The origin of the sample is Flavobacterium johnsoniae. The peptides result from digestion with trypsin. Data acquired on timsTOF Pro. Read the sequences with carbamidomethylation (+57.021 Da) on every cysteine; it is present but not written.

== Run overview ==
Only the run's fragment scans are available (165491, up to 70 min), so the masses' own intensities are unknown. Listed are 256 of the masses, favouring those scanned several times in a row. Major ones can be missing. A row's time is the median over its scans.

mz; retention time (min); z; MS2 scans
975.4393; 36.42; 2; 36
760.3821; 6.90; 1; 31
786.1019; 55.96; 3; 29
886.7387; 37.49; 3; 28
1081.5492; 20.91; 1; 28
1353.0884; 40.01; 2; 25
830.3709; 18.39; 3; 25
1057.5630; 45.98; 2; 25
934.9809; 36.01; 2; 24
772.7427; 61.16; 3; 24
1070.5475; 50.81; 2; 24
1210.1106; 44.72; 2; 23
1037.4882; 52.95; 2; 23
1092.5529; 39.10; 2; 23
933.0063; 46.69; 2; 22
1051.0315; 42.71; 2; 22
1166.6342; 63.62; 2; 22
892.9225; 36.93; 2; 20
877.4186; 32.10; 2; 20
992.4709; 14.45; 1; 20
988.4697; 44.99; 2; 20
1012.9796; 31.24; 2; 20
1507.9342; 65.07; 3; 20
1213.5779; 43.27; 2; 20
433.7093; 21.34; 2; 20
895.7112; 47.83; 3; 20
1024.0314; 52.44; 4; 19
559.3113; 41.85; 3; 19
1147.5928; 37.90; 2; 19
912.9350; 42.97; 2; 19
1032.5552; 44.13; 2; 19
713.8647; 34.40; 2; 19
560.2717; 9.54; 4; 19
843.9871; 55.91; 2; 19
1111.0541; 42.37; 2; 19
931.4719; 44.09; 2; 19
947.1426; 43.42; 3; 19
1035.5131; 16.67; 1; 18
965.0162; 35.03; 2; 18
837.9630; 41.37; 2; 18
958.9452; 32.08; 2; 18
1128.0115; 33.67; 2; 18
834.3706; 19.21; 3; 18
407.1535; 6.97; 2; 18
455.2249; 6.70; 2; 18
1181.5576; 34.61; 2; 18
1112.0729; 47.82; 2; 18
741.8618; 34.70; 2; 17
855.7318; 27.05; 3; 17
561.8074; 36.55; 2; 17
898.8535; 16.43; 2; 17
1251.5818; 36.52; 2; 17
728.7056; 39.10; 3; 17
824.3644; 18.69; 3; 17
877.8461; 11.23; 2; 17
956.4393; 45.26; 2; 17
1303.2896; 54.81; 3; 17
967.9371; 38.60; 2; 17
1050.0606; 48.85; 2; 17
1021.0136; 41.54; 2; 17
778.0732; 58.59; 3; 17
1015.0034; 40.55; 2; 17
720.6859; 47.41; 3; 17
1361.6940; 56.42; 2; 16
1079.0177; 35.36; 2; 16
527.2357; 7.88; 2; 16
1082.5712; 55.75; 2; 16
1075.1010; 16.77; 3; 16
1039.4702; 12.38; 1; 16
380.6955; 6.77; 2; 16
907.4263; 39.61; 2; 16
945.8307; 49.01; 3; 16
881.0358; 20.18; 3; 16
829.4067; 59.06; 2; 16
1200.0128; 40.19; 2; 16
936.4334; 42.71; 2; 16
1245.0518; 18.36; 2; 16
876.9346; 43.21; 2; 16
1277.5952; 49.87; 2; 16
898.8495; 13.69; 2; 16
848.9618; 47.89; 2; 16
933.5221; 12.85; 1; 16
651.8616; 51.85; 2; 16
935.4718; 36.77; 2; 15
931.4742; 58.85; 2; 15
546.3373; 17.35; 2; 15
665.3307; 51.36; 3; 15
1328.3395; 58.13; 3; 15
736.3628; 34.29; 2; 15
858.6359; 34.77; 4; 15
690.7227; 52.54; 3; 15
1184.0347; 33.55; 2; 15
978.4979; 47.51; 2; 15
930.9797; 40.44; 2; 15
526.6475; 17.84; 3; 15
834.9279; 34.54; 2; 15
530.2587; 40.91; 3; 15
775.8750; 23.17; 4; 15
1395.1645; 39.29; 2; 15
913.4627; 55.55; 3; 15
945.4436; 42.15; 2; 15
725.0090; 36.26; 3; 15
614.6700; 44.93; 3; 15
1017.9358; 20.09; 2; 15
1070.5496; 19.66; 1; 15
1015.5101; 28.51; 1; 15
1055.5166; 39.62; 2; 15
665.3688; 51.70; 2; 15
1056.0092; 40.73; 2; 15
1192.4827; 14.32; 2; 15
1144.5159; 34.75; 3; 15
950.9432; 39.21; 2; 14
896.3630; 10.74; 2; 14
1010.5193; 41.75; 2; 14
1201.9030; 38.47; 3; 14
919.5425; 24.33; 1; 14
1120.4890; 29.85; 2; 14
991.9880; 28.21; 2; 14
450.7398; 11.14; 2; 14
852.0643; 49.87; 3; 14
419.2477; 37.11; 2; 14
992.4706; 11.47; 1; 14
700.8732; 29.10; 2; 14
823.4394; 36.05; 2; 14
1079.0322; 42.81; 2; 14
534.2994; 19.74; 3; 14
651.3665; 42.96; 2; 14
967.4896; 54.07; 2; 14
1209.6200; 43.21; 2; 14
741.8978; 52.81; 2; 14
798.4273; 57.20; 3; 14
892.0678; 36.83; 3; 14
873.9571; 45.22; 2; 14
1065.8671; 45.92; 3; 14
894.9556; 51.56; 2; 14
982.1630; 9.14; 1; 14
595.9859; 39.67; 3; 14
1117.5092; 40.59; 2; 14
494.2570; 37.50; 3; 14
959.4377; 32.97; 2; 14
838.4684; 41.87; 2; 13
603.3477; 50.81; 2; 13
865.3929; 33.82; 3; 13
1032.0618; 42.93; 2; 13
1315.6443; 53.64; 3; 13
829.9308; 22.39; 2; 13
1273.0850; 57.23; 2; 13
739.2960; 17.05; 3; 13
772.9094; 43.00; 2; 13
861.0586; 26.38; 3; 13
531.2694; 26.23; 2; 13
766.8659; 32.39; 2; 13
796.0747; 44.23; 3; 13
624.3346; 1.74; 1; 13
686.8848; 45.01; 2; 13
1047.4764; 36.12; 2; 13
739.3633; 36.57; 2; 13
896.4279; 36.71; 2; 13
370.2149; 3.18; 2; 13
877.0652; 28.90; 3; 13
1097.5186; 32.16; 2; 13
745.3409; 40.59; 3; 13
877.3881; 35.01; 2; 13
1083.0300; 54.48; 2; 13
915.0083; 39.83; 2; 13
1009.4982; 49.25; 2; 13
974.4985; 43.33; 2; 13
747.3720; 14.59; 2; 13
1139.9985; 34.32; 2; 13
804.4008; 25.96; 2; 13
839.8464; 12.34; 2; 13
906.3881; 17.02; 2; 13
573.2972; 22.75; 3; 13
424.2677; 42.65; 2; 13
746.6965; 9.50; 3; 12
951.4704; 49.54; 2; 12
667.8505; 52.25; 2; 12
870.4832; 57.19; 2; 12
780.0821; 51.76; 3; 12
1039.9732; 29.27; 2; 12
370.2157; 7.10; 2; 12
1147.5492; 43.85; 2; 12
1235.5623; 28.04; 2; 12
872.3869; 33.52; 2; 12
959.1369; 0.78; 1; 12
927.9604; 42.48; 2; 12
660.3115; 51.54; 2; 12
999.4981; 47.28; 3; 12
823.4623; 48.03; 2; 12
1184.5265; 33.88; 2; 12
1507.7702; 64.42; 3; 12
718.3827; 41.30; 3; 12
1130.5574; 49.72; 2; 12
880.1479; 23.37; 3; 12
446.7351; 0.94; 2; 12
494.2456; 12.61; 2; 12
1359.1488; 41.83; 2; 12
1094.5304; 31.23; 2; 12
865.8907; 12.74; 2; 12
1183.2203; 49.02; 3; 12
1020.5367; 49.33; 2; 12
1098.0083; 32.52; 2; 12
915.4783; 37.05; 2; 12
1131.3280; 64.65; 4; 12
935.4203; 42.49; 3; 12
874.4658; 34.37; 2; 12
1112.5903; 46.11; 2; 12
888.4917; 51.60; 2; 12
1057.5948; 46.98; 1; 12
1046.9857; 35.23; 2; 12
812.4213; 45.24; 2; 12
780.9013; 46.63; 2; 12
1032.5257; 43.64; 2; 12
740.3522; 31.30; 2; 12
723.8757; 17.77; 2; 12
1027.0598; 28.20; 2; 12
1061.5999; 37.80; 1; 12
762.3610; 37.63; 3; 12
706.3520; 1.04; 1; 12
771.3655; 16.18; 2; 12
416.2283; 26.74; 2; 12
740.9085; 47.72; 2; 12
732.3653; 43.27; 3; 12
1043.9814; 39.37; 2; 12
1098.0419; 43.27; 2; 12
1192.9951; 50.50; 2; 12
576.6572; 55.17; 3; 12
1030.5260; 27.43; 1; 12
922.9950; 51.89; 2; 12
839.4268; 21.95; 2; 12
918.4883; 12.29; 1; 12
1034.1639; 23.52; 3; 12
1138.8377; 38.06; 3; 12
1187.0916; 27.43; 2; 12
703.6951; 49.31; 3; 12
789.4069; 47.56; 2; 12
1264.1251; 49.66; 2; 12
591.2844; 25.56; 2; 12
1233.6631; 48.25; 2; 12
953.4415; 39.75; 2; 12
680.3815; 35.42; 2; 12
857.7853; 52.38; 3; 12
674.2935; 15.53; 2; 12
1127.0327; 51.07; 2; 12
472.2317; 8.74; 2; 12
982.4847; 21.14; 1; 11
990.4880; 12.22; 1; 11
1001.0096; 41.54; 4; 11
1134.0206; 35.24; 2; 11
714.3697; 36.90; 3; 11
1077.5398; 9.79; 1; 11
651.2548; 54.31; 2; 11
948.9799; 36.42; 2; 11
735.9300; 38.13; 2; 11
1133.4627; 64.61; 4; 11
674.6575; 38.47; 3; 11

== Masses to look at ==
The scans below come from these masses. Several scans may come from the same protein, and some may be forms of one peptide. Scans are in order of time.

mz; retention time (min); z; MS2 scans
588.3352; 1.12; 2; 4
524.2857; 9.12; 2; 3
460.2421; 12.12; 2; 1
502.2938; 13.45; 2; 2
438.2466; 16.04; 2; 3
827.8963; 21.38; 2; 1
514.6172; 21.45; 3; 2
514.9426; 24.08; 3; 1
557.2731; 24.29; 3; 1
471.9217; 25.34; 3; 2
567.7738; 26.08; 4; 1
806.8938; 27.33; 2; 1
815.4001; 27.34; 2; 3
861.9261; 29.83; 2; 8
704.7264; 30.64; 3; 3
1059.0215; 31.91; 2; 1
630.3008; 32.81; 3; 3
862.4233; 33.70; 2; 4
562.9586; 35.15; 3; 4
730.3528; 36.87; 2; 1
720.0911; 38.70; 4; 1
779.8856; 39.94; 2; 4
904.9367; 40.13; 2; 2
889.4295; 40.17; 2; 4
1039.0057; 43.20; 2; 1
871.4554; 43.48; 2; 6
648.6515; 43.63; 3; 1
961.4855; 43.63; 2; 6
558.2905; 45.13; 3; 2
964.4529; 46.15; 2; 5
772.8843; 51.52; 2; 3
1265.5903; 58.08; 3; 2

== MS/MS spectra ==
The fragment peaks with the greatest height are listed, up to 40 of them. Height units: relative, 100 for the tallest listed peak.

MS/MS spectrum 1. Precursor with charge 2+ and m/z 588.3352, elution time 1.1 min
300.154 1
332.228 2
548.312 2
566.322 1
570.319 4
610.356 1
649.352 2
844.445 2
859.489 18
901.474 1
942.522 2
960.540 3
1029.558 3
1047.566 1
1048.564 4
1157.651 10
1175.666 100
Best hit: KSTPITTDGKK (prob. 0.99)
Fragment ions:
300.154 b3-NH3
332.228 y3
548.312 y5
610.356 b6-H2O
649.352 y6
844.445 b8
859.489 y8
901.474 b9
942.522 y9-H2O
960.540 y9
1029.558 b10
1047.566 y10
1175.666 p

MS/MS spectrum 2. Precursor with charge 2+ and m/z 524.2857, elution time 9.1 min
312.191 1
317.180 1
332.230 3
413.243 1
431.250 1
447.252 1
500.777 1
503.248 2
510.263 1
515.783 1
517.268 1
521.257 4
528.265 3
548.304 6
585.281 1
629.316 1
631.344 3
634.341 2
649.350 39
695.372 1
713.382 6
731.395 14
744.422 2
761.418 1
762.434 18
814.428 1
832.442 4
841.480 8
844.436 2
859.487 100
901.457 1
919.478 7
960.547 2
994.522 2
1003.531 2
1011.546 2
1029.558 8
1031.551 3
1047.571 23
Best hit: not identified
Several fragments fit a peptide of similar m/z: STPITTDGKK (2+, m/z 524.29): y3 332.230, y5 548.304, y6 649.350, y7 762.434, y8 859.487, b9 901.457

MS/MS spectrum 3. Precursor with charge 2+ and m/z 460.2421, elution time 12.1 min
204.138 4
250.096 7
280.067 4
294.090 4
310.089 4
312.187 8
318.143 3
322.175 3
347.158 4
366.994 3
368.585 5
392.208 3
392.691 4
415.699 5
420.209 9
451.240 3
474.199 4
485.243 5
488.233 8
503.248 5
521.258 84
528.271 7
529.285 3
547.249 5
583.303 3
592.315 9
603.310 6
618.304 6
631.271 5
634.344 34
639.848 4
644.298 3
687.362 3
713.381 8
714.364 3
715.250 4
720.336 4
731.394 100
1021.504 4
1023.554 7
Best hit: STPITTDGK (prob. 0.99)
Fragment ions:
204.138 y2
420.209 y4
451.240 p-H2O++
503.248 y5-H2O
521.258 y5
528.271 internal PITTD
583.303 b6-H2O
634.344 y6
713.381 y7-H2O
714.364 y7-NH3
731.394 y7

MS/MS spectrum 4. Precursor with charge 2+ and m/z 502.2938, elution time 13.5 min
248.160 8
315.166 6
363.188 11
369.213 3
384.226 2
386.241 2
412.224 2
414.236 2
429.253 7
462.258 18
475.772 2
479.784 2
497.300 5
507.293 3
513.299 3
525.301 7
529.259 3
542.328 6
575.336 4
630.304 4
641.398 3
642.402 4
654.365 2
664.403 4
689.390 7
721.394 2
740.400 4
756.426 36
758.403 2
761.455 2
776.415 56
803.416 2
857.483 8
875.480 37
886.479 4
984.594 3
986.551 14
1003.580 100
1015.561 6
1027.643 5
Best hit: KVSNLVDTK (prob. 0.99)
Fragment ions:
248.160 y2
315.166 internal SNL
363.188 y3
412.224 b4-NH3
414.236 internal VSNL
429.253 b4
462.258 y4
525.301 b5-NH3
542.328 b5
575.336 y5
641.398 b6
689.390 y6
756.426 b7
758.403 y7-H2O
776.415 y7
857.483 b8
875.480 y8
1003.580 p

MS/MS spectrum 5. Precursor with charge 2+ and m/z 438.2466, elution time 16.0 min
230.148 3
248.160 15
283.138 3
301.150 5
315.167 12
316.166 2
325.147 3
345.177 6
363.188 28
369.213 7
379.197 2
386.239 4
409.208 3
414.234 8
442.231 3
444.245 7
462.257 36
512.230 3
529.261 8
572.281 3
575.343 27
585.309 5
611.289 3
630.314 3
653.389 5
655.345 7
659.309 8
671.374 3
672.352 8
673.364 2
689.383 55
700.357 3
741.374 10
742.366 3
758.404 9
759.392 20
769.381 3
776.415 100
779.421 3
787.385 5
Against scan 4, the neutral mass is about 128.09 Da lighter. Shared peaks include scan 4's y2, y3, y4, y5, y6 and y7. Moved by the same mass: scan 4's b4 to 301.150 (b3 here), b5 to 414.234 (b4 here).
Best hit: VSNLVDTK (prob. 0.99)
Fragment ions:
230.148 y2-H2O
248.160 y2
283.138 b3-H2O
301.150 b3
315.167 internal SNL
345.177 y3-H2O
363.188 y3
386.239 a4
414.234 b4
442.231 internal NLVD
444.245 y4-H2O
462.257 y4
575.343 y5
671.374 y6-H2O
672.352 y6-NH3
689.383 y6
758.404 y7-H2O
759.392 y7-NH3
776.415 y7

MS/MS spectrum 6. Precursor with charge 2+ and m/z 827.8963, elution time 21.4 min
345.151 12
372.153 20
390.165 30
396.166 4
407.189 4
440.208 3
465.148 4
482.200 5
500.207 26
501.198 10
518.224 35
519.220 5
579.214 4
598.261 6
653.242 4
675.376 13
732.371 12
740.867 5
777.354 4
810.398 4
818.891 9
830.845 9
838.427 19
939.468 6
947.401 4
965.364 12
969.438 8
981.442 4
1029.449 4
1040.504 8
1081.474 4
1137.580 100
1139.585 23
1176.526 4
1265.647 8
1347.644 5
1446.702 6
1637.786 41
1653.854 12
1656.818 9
Best hit: SSNTQPTTYTLNEAK (prob. 0.99)
Fragment ions:
372.153 b4-H2O
390.165 b4
500.207 b5-H2O
501.198 b5-NH3
518.224 b5
675.376 y6
740.867 y13++
818.891 p-H2O++
838.427 y7
939.468 y8
1081.474 b10
1137.580 y10
1265.647 y11

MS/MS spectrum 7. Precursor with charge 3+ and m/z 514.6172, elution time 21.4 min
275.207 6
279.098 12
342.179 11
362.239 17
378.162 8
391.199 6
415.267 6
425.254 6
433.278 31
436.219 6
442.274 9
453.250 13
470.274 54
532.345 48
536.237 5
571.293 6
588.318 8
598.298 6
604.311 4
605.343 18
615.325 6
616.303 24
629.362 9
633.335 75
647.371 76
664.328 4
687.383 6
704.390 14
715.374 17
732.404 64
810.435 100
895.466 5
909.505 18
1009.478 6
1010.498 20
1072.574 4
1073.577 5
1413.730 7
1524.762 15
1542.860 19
Best hit: KNNLYVYDVASKK (prob. 0.99)
Fragment ions:
275.207 y2
279.098 internal YD
342.179 internal NNL
362.239 y3
391.199 internal NLY
415.267 y4-H2O
433.278 y4
442.274 a4
453.250 b4-NH3
470.274 b4
532.345 y5
605.343 a5
615.325 b5-H2O
616.303 b5-NH3
629.362 y6-H2O
633.335 b5
647.371 y6
715.374 b6-NH3
732.404 b6
810.435 y7
895.466 b7
909.505 y8
1010.498 b8
1072.574 y9
1073.577 y9 iso1
1413.730 y12

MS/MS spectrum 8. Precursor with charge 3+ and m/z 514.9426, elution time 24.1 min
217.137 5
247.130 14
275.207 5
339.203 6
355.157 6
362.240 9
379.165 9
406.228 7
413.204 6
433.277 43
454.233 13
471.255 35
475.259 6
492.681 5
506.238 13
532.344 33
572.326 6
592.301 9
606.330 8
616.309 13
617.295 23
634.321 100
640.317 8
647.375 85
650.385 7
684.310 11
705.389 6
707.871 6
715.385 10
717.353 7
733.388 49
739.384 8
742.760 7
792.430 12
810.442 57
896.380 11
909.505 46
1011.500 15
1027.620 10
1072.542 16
Against scan 7, the neutral mass is about 0.98 Da heavier. Recurring here: that scan's y2, y3, y4, y5, y6, y7 and y8. Moved by the same mass: that scan's b4 to 471.255, b5 to 634.321, b6 to 733.388.
Best hit: KN[Deamidated]NLYVYDVASKK (prob. 0.80) or KNN[Deamidated]LYVYDVASKK (prob. 0.15)
Positional isomers that this scan does not fully resolve.
Fragment ions (top candidate):
275.207 y2
362.240 y3
433.277 y4
454.233 b4-NH3
471.255 b4
506.238 b8++
532.344 y5
616.309 b5-H2O
617.295 b5-NH3
634.321 b5
647.375 y6
705.389 a6
707.871 y12++
715.385 b6-H2O
733.388 b6
792.430 y7-H2O
810.442 y7
909.505 y8

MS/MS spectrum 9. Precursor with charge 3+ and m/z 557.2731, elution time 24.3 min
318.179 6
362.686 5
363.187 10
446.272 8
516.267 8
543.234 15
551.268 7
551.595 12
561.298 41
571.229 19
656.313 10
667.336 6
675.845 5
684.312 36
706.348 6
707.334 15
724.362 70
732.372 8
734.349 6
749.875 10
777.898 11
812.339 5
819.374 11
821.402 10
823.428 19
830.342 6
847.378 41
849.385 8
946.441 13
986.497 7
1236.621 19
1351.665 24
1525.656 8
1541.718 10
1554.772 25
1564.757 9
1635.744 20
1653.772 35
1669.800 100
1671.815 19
Best hit: DGFNHIYVYDKNGK (prob. 0.99)
Fragment ions:
318.179 y3
362.686 y6++
446.272 y4
543.234 a5
551.268 p-H2O+++
551.595 p-NH3+++
561.298 y5
571.229 b5
656.313 a6
667.336 y11-NH3++
675.845 y11++
684.312 b6
706.348 y6-H2O
707.334 y6-NH3
724.362 y6
777.898 y13++
823.428 y7
830.342 b7-NH3
847.378 b7
946.441 b8
986.497 y8
1236.621 y10
1554.772 y13
1669.800 p

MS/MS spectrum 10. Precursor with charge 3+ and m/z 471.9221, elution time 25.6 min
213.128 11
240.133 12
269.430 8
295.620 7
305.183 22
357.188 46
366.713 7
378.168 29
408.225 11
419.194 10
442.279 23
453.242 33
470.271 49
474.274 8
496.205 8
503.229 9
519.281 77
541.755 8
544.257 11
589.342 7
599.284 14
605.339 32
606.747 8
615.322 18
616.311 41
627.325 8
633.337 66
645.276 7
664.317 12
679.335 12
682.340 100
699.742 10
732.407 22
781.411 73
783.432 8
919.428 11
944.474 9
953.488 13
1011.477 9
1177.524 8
Compared with scan 7, this peptide measures about 128.09 Da lighter. Shared peaks include that scan's b4, b5 and b6. Shifted by that mass: that scan's y6 to 519.281 (y5 here), y7 to 682.340 (y6 here), y8 to 781.411 (y7 here), y9 to 944.474 (y8 here).
Best hit: KNNLYVYDVASK (prob. 0.90)
Fragment ions:
305.183 y3
357.188 b3
378.168 internal VYD
442.279 a4
453.242 b4-NH3
470.271 b4
519.281 y5
605.339 a5
615.322 b5-H2O
616.311 b5-NH3
633.337 b5
682.340 y6
732.407 b6
781.411 y7
944.474 y8

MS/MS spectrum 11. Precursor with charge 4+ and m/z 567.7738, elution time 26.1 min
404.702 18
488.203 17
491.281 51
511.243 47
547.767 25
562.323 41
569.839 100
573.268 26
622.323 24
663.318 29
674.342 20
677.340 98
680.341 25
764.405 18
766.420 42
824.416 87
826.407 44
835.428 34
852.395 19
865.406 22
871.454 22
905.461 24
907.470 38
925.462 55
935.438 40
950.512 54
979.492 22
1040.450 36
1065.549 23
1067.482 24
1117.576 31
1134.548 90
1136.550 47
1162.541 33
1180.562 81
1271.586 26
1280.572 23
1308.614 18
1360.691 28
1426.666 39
Best hit: NHKELADGIDSYTFDASEKK (prob. 0.90)
Fragment ions:
404.702 b7++
491.281 y4
562.323 y5
622.323 b5
663.318 b12-H2O++
677.340 y6
824.416 y7
865.406 b8
925.462 y8
1134.548 p++
1162.541 b11-H2O
1180.562 b11
1426.666 b13-H2O

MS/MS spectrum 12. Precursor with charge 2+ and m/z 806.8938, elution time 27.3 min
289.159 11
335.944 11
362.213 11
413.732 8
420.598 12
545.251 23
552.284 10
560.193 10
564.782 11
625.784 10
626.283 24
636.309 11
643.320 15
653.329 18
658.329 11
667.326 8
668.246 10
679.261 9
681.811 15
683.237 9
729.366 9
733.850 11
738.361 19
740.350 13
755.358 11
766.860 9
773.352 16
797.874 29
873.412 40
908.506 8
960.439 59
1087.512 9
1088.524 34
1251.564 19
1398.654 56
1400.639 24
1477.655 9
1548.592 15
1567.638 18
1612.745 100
Best hit: TIFYQSTEN[Ammonia-loss]GSINR (prob. 0.30) or TIFYQSTENGSIN[Ammonia-loss]R (prob. 0.10) or other (prob. 0.60)
Positional isomers that this scan does not fully resolve.
Fragment ions (top candidate):
289.159 y2
362.213 b3
552.284 internal IFYQ
626.283 y11++
636.309 b5-NH3
643.320 y6
653.329 b5
740.350 b6
797.874 p-H2O++
873.412 y8
960.439 y9
1251.564 y11
1398.654 y12

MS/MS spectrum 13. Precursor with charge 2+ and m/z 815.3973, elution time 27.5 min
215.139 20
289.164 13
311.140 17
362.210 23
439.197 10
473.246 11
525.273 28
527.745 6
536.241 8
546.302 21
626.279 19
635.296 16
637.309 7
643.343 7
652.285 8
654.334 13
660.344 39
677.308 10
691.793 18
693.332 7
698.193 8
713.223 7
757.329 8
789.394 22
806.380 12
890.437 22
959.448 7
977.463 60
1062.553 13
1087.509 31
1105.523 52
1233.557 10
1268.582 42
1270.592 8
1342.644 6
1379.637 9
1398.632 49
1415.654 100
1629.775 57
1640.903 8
Best hit: TIFYQSTENGSINR (prob. 0.99)
Fragment ions:
215.139 b2
289.164 y2
311.140 internal FY
362.210 b3
439.197 internal FYQ
525.273 b4
546.302 y5
626.279 y11-NH3++
660.344 y6
789.394 y7
806.380 p-H2O++
890.437 y8
959.448 y9-H2O
977.463 y9
1087.509 y10-H2O
1105.523 y10
1268.582 y11
1398.632 y12-NH3
1415.654 y12

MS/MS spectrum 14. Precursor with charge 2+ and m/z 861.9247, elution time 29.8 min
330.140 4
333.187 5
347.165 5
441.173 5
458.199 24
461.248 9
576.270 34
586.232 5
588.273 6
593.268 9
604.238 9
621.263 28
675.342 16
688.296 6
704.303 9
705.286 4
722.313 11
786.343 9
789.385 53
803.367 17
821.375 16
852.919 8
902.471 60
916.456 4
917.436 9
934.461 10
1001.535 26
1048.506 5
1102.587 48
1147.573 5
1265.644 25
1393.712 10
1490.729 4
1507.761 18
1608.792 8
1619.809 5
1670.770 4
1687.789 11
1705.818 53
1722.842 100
Best hit: NTNQYTVLNVDQASR (prob. 0.99)
Fragment ions:
330.140 b3
333.187 y3
441.173 b4-NH3
458.199 b4
461.248 y4
576.270 y5
593.268 a5
604.238 b5-NH3
621.263 b5
675.342 y6
704.303 b6-H2O
705.286 b6-NH3
722.313 b6
789.385 y7
803.367 b7-H2O
821.375 b7
852.919 p-H2O++
902.471 y8
916.456 b8-H2O
917.436 b8-NH3
934.461 b8
1001.535 y9
1048.506 b9
1102.587 y10
1147.573 b10
1265.644 y11
1393.712 y12
1490.729 y13-NH3
1507.761 y13
1608.792 y14
1722.842 p

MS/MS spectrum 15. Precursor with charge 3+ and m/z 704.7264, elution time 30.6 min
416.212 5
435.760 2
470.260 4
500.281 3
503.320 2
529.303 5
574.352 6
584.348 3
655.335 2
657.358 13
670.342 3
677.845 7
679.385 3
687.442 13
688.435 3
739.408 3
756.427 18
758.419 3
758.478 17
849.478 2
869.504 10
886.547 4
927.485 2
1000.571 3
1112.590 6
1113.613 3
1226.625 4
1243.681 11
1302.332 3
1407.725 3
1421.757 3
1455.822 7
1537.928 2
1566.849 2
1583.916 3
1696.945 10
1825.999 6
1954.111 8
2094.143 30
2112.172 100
Best hit: TGKEIQVIENNQALADKLK (prob. 0.99)
Fragment ions:
416.212 b4
470.260 internal EIQV
503.320 y4
529.303 b5
574.352 y5
657.358 b6
677.845 b12++
687.442 y6
739.408 b7-NH3
756.427 b7
758.478 y7
869.504 b8
886.547 y8
1000.571 y9
1112.590 b10
1226.625 b11
1243.681 y11
1407.725 b13-H2O
1455.822 y13
1566.849 y14-NH3
1696.945 y15
1825.999 y16
1954.111 y17
2112.172 p

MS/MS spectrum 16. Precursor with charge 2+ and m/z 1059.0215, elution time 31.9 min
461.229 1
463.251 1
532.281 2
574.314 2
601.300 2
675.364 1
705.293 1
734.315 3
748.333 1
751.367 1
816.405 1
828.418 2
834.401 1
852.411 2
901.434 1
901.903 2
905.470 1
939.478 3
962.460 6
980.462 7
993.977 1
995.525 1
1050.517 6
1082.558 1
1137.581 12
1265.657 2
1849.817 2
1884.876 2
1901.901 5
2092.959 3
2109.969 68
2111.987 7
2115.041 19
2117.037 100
Compared with scan 6, this peptide measures about 462.25 Da heavier. The peaks in common include that scan's y6, y8, y10 and y11. Shifted by that mass: scan 6's b4 to 852.411 (b8 here), b5 to 980.462 (b9 here).
Best hit: ITTFSSNTQPTTYTLNEAK (prob. 0.99)
Fragment ions:
461.229 y4
463.251 b4
532.281 b5-H2O
574.314 y5
675.364 y6
751.367 b7
834.401 b8-H2O
852.411 b8
901.434 y16++
939.478 y8
962.460 b9-H2O
980.462 b9
993.977 y18-NH3++
1050.517 p-NH3++
1137.581 y10
1265.657 y11
1884.876 y17-H2O
2117.037 p

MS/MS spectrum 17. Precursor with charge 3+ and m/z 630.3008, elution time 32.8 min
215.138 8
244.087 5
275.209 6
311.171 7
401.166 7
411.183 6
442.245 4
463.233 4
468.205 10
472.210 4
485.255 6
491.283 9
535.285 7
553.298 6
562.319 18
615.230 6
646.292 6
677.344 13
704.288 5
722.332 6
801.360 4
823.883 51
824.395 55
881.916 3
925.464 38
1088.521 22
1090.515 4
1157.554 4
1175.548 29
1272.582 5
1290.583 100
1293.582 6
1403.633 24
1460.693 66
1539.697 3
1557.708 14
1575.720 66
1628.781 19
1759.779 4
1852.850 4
Relative to scan 11, the neutral mass is about 379.19 Da lighter. The peaks in common include that scan's y4, y5, y6 and y8. Shifted by that mass: scan 11's b11 to 801.360 (b8 here).
Best hit: ELADGIDSYTFDASEKK (prob. 0.99)
Fragment ions:
215.138 a2
275.209 y2
401.166 internal DGID
411.183 b4-H2O
463.233 y8++
468.205 b5-H2O
491.283 y4
562.319 y5
677.344 y6
722.332 y13-NH3++
801.360 b8
823.883 y15++
925.464 y8
1088.521 y9
1157.554 y10-H2O
1175.548 y10
1272.582 y11-H2O
1290.583 y11
1460.693 y13
1557.708 y14-H2O
1575.720 y14

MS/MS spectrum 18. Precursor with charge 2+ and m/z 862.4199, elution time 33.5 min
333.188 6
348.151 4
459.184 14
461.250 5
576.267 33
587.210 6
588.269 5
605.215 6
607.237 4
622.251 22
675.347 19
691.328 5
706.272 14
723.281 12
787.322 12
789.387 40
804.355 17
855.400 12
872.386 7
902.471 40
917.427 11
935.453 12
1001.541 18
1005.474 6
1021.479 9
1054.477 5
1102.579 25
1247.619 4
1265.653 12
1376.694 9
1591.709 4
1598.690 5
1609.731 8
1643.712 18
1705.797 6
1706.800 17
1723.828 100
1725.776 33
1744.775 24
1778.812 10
Relative to scan 14, the neutral mass is about 0.99 Da heavier. Recurring here: that scan's y4, y5, y6, y7, y8, y9, y10 and y11. Shifted by that mass: that scan's b4 to 459.184, b5 to 622.251, b8 to 935.453.
Best hit: NTN[Deamidated]QYTVLNVDQASR (prob. 0.55) or N[Deamidated]TNQYTVLNVDQASR (prob. 0.35) or NTNQ[Deamidated]YTVLNVDQASR (prob. 0.05)
Positional isomers that this scan does not fully resolve.
Fragment ions (top candidate):
333.188 y3
459.184 b4
461.250 y4
576.267 y5
605.215 b5-NH3
622.251 b5
675.347 y6
706.272 b6-NH3
723.281 b6
789.387 y7
804.355 b7-H2O
902.471 y8
917.427 b8-H2O
935.453 b8
1001.541 y9
1102.579 y10
1247.619 y11-H2O
1265.653 y11
1376.694 y12-NH3
1723.828 p

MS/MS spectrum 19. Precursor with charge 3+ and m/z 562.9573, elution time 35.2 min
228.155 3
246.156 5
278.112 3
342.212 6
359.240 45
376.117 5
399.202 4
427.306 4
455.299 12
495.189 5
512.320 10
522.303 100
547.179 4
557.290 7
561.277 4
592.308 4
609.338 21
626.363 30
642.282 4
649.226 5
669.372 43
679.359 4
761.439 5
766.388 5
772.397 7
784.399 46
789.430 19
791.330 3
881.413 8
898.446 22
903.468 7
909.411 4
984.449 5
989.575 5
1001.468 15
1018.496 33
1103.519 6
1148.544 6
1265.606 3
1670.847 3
Best hit: KVNLGNYNDFYIAR (prob. 0.99)
Fragment ions:
228.155 b4++
246.156 y2
278.112 internal NY
342.212 b3
359.240 y3
399.202 internal NLGN
427.306 a4
455.299 b4
512.320 b5
522.303 y4
609.338 b6-NH3
626.363 b6
669.372 y5
766.388 y6-H2O
772.397 b7-NH3
784.399 y6
789.430 b7
881.413 y7-NH3
898.446 y7
903.468 b8
1001.468 b9-NH3
1018.496 b9
1148.544 b10-NH3

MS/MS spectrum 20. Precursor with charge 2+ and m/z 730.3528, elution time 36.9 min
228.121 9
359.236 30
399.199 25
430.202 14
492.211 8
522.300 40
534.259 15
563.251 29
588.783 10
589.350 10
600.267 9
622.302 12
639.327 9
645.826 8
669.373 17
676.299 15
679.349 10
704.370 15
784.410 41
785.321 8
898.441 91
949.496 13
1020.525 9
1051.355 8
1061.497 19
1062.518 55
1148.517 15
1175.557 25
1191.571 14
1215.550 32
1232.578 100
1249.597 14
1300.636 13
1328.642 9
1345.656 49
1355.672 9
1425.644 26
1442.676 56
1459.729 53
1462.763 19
Against scan 19, this peptide measures about 227.16 Da lighter. Recurring here: that scan's y3, y4, y5, y6 and y7. Shifted by that mass: scan 19's b6 to 399.199 (b4 here), b8 to 676.299 (b6 here).
Best hit: NLGNYNDFYIAR (prob. 0.99)
Fragment ions:
359.236 y3
399.199 b4
522.300 y4
669.373 y5
676.299 b6
784.410 y6
898.441 y7
1061.497 y8
1175.557 y9
1215.550 y10-NH3
1232.578 y10
1328.642 y11-NH3
1345.656 y11

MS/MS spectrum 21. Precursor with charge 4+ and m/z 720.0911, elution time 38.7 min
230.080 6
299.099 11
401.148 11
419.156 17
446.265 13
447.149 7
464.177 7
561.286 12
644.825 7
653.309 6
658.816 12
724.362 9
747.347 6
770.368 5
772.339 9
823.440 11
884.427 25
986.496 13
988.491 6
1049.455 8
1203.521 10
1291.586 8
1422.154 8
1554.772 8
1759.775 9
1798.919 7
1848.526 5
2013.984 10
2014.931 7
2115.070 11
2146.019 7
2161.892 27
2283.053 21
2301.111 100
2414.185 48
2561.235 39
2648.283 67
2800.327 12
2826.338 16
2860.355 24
Against scan 9, the neutral mass is about 1207.54 Da heavier. Shared peaks include scan 9's y4, y6, y7, y8 and y13.
Best hit: DNSFIWTSEKDGFNHIYVYDKNGK (prob. 0.90)
Fragment ions:
230.080 b2
299.099 b3-H2O
446.265 y4
447.149 b4-NH3
464.177 b4
724.362 y6
823.440 y7
986.496 y8
1554.772 y13
2013.984 y17
2283.053 y19-H2O
2301.111 y19
2414.185 y20
2561.235 y21
2648.283 y22

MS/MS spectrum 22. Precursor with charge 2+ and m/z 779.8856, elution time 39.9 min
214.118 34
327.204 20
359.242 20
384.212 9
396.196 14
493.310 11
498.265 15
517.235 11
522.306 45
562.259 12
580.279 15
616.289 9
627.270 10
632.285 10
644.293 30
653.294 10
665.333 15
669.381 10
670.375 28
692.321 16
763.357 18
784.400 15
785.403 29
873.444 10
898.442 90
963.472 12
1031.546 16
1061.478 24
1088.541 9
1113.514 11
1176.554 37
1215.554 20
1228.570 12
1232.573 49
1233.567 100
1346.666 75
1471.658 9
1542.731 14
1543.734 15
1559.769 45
Relative to scan 20, this peptide measures about 99.07 Da heavier. Recurring here: scan 20's y3, y4, y5, y6, y7 and y10. Shifted by that mass: scan 20's b4 to 498.265 (b5 here).
Best hit: VNLGNYNDFYIAR (prob. 0.99)
Fragment ions:
214.118 b2
327.204 b3
359.242 y3
498.265 b5
522.306 y4
669.381 y5
784.400 y6
898.442 y7
1215.554 y10-NH3
1232.573 y10

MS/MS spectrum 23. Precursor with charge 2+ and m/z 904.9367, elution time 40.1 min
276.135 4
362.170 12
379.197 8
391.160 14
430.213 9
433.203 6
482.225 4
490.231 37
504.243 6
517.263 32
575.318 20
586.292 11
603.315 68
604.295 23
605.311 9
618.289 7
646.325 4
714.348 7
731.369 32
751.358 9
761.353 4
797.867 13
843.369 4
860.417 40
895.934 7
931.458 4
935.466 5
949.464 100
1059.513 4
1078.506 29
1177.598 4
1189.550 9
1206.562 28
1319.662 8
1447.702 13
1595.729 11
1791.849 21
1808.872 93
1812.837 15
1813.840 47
Best hit: VDFQIQEPTFSPDGTK (prob. 0.99)
Fragment ions:
276.135 internal FQ
362.170 b3
391.160 internal DFQ
490.231 b4
504.243 internal DFQI
517.263 y5
575.318 a5
586.292 b5-NH3
603.315 b5
604.295 y6
714.348 b6-NH3
731.369 b6
751.358 y7
860.417 b7
895.934 p-H2O++
931.458 y9-H2O
949.464 y9
1078.506 y10
1206.562 y11
1447.702 y13
1808.872 p

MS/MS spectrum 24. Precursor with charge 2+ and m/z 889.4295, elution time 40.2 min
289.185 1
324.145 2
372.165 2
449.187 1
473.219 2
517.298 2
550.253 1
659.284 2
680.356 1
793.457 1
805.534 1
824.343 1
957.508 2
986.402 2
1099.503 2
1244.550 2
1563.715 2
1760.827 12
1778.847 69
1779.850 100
Best hit: HSFTADYYLYDIAAK (prob. 0.90)
Fragment ions:
289.185 y3
372.165 b3
473.219 b4
517.298 y5
659.284 b6
680.356 y6
793.457 y7

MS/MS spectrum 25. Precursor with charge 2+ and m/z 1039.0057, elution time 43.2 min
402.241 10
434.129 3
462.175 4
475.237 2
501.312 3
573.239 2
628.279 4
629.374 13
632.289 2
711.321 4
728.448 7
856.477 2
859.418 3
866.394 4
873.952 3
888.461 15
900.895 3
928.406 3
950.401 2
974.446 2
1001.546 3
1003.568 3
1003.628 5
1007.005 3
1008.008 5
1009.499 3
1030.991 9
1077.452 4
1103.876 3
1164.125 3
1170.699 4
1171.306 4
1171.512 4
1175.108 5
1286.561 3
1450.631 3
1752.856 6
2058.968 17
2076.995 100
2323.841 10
Best hit: M[Oxidation]QWTNDANVLCVQVLNR (prob. 0.90)
Fragment ions:
402.241 y3
462.175 b3
501.312 y4
629.374 y5
888.461 y7
1001.546 y8
1171.512 b10-H2O

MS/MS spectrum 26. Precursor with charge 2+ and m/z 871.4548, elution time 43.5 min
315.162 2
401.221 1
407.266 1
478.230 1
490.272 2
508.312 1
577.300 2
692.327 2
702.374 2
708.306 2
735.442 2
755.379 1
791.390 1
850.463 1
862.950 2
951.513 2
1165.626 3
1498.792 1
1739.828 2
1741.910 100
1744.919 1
Best hit: DKAYVDVTDNLTFLK (prob. 0.99)
Fragment ions:
315.162 b3
407.266 y3
478.230 b4
508.312 y4
577.300 b5
692.327 b6
735.442 y6
791.390 b7
850.463 y7
862.950 p-NH3++
951.513 y8
1165.626 y10
1498.792 y13
1741.910 p

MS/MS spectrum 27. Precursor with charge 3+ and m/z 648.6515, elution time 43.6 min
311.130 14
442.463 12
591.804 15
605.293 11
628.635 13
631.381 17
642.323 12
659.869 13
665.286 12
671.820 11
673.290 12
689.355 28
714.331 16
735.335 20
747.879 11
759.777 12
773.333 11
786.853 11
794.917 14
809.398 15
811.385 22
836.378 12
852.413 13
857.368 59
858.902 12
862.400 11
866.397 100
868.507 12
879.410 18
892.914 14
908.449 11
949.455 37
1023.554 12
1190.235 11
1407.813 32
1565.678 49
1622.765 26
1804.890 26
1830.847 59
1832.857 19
Best hit: LVDFQIQEPTFSPDGTK and a sodium ion in place of a proton (+21.982 Da), position not fixed by the fragments (prob. 0.30) or other (prob. 0.70)
Fragment ions:
735.335 y13++
852.413 y8
866.397 y15++
949.455 y9
1622.765 b14-NH3
1830.847 y16

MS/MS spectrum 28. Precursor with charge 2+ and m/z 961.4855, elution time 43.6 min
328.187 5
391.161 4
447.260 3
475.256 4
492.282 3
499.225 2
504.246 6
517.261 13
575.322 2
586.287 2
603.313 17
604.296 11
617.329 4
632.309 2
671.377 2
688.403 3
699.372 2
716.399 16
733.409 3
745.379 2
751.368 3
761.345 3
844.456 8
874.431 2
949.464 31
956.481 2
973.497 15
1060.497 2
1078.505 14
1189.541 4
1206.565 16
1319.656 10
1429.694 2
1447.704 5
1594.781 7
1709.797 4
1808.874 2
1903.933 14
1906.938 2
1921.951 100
Relative to scan 23, this peptide measures about 113.10 Da heavier. Shared peaks include scan 23's y5, y6, y7, y9, y10, y11 and y13. Shifted by that mass: scan 23's b3 to 475.256 (b4 here), b5 to 716.399 (b6 here), b6 to 844.456 (b7 here), b7 to 973.497 (b8 here).
Best hit: LVDFQIQEPTFSPDGTK (prob. 0.99)
Fragment ions:
328.187 b3
391.161 internal DFQ
447.260 a4
475.256 b4
504.246 internal DFQI
517.261 y5
575.322 a5
586.287 b5-NH3
603.313 b5
604.296 y6
688.403 a6
699.372 b6-NH3
716.399 b6
751.368 y7
844.456 b7
949.464 y9
956.481 b8-NH3
973.497 b8
1060.497 y10-H2O
1078.505 y10
1189.541 y11-NH3
1206.565 y11
1319.656 y12
1429.694 y13-H2O
1447.704 y13
1594.781 y14
1709.797 y15
1808.874 y16
1921.951 p

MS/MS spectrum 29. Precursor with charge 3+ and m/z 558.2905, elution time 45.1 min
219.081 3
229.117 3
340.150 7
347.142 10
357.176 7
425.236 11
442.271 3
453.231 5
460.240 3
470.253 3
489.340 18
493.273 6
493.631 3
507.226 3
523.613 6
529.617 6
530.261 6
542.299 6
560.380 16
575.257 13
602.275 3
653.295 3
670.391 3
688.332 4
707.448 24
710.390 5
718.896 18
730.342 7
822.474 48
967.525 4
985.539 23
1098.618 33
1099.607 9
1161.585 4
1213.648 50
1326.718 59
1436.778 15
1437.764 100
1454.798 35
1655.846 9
Best hit: SMQIDLYDFATLKK (prob. 0.99)
Fragment ions:
219.081 b2
229.117 internal ID
347.142 b3
357.176 internal QID
489.340 y4
493.273 y8++
560.380 y5
575.257 b5
688.332 b6
707.448 y6
718.896 y12-H2O++
822.474 y7
967.525 y8-H2O
985.539 y8
1098.618 y9
1213.648 y10
1326.718 y11
1436.778 y12-H2O
1437.764 y12-NH3
1454.798 y12

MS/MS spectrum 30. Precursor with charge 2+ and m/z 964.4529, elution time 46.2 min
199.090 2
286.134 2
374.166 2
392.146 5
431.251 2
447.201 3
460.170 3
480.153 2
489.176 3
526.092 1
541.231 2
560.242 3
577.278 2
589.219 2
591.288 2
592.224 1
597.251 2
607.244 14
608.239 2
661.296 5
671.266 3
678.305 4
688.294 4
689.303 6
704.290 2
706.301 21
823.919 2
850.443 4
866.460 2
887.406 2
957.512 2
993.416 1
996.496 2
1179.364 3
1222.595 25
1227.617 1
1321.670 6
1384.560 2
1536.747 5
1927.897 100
Best hit: FDESQVPEFSMSIFHK (prob. 0.90)
Fragment ions:
392.146 b3
460.170 internal DESQ
589.219 b5-H2O
607.244 b5
678.305 a6
688.294 b6-H2O
706.301 b6
996.496 y8
1222.595 y10
1321.670 y11
1384.560 b12
1536.747 y13
1927.897 p

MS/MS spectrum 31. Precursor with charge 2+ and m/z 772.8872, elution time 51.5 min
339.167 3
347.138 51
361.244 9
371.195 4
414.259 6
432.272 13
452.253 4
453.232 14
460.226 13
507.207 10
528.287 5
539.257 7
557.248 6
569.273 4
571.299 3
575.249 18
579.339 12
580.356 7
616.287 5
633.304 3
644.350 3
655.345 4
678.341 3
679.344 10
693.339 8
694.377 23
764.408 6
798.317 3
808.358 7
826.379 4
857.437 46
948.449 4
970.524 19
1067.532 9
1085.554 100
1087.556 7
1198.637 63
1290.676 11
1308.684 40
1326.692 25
Relative to scan 29, the neutral mass is about 128.09 Da lighter. The peaks in common include scan 29's b3 and b5. Moved by the same mass: scan 29's y4 to 361.244 (y3 here), y7 to 694.377 (y6 here), y8 to 857.437 (y7 here), y9 to 970.524 (y8 here), y10 to 1085.554 (y9 here).
Best hit: SMQIDLYDFATLK (prob. 0.99)
Fragment ions:
347.138 b3
361.244 y3
460.226 b4
507.207 internal DLYD
575.249 b5
694.377 y6
857.437 y7
970.524 y8
1067.532 y9-H2O
1085.554 y9
1198.637 y10
1308.684 y11-H2O
1326.692 y11

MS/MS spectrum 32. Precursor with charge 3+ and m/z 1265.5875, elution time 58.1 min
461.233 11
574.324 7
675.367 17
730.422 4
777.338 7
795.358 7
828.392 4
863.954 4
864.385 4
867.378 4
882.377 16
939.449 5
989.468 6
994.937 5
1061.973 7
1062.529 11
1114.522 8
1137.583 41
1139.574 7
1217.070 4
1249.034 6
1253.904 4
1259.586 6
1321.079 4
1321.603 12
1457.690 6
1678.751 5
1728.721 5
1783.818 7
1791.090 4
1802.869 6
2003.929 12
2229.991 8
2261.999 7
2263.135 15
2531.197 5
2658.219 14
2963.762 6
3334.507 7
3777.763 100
Against scan 16, the neutral mass is about 1677.71 Da heavier. Recurring here: that scan's y4, y5, y6 and y10. Moved by the same mass: scan 16's b9 to 2658.219 (b24 here).
Best hit: TGTSEATFSPNFQYFITTFSSNTQPTTYTLNEAK (prob. 0.60) or other (prob. 0.40)
Fragment ions:
461.233 y4
574.324 y5
675.367 y6
777.338 b8-H2O
795.358 b8
864.385 b9-H2O
882.377 b9
1137.583 y10
1259.586 p-H2O+++
1678.751 b15
1783.818 y16-H2O
2003.929 y18
2658.219 b24
3334.507 b30

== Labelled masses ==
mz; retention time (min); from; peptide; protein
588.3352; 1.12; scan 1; KSTPITTDGKK; Peptidase family S9B, dipeptidylpeptidase IV domain protein (A5FK22)
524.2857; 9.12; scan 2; not assigned; -
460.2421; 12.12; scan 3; STPITTDGK; Peptidase family S9B, dipeptidylpeptidase IV domain protein (A5FK22)
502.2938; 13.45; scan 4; KVSNLVDTK; Peptidase family S9B, dipeptidylpeptidase IV domain protein (A5FK22)
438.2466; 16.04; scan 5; VSNLVDTK; Peptidase family S9B, dipeptidylpeptidase IV domain protein (A5FK22)
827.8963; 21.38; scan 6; SSNTQPTTYTLNEAK; Peptidase family S9B, dipeptidylpeptidase IV domain protein (A5FK22)
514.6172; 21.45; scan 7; KNNLYVYDVASKK; Peptidase family S9B, dipeptidylpeptidase IV domain protein (A5FK22)
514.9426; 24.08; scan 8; KN[Deamidated]NLYVYDVASKK (site uncertain); Peptidase family S9B, dipeptidylpeptidase IV domain protein (A5FK22)
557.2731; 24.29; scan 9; DGFNHIYVYDKNGK; Peptidase family S9B, dipeptidylpeptidase IV domain protein (A5FK22)
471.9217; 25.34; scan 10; KNNLYVYDVASK; Peptidase family S9B, dipeptidylpeptidase IV domain protein (A5FK22)
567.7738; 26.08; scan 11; NHKELADGIDSYTFDASEKK; Peptidase family S9B, dipeptidylpeptidase IV domain protein (A5FK22)
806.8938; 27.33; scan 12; TIFYQSTEN[Ammonia-loss]GSINR (only a guess); Peptidase family S9B, dipeptidylpeptidase IV domain protein (A5FK22), if the peptide is right
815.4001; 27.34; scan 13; TIFYQSTENGSINR; Peptidase family S9B, dipeptidylpeptidase IV domain protein (A5FK22)
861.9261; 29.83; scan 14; NTNQYTVLNVDQASR; Peptidase family S9B, dipeptidylpeptidase IV domain protein (A5FK22)
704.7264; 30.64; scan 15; TGKEIQVIENNQALADKLK; Peptidase family S9B, dipeptidylpeptidase IV domain protein (A5FK22)
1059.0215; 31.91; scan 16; ITTFSSNTQPTTYTLNEAK; Peptidase family S9B, dipeptidylpeptidase IV domain protein (A5FK22)
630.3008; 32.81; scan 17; ELADGIDSYTFDASEKK; Peptidase family S9B, dipeptidylpeptidase IV domain protein (A5FK22)
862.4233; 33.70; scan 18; NTN[Deamidated]QYTVLNVDQASR (site uncertain); Peptidase family S9B, dipeptidylpeptidase IV domain protein (A5FK22)
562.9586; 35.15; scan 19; KVNLGNYNDFYIAR; Peptidase family S9B, dipeptidylpeptidase IV domain protein (A5FK22)
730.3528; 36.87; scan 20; NLGNYNDFYIAR; Peptidase family S9B, dipeptidylpeptidase IV domain protein (A5FK22)
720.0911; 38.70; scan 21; DNSFIWTSEKDGFNHIYVYDKNGK; Peptidase family S9B, dipeptidylpeptidase IV domain protein (A5FK22)
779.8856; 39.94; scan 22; VNLGNYNDFYIAR; Peptidase family S9B, dipeptidylpeptidase IV domain protein (A5FK22)
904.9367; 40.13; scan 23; VDFQIQEPTFSPDGTK; Peptidase family S9B, dipeptidylpeptidase IV domain protein (A5FK22)
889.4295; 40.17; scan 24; HSFTADYYLYDIAAK; Peptidase family S9B, dipeptidylpeptidase IV domain protein (A5FK22)
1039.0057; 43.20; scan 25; M[Oxidation]QWTNDANVLCVQVLNR; Peptidase family S9B, dipeptidylpeptidase IV domain protein (A5FK22)
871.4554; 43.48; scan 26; DKAYVDVTDNLTFLK; Peptidase family S9B, dipeptidylpeptidase IV domain protein (A5FK22)
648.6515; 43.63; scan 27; LVDFQIQEPTFSPDGTK, carrying a sodium ion in place of a proton (+21.982 Da) at an undetermined site (only a guess); Peptidase family S9B, dipeptidylpeptidase IV domain protein (A5FK22), if the peptide is right
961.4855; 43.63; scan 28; LVDFQIQEPTFSPDGTK; Peptidase family S9B, dipeptidylpeptidase IV domain protein (A5FK22)
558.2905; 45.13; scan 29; SMQIDLYDFATLKK; Peptidase family S9B, dipeptidylpeptidase IV domain protein (A5FK22)
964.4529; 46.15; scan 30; FDESQVPEFSMSIFHK; Peptidase family S9B, dipeptidylpeptidase IV domain protein (A5FK22)
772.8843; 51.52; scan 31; SMQIDLYDFATLK; Peptidase family S9B, dipeptidylpeptidase IV domain protein (A5FK22)
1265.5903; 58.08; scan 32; TGTSEATFSPNFQYFITTFSSNTQPTTYTLNEAK (uncertain); Peptidase family S9B, dipeptidylpeptidase IV domain protein (A5FK22), if the peptide is right

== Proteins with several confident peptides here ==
- Scans 1, 3, 4, 5, 6, 7, 8, 9, 10, 11, 13, 14, 15, 16, 17, 18, 19, 20, 21, 22, 23, 24, 25, 26, 28, 29, 30 and 31: 26 peptides of Peptidase family S9B, dipeptidylpeptidase IV domain protein (Fjoh_1419, A5FK22). These scans cover residues 46-102, 115-129, 134-150, 156-178, 214-229, 264-294, 319-357, 381-394 and 428-465 of its 723 residues. Scans 12, 27 and 32 may belong here too.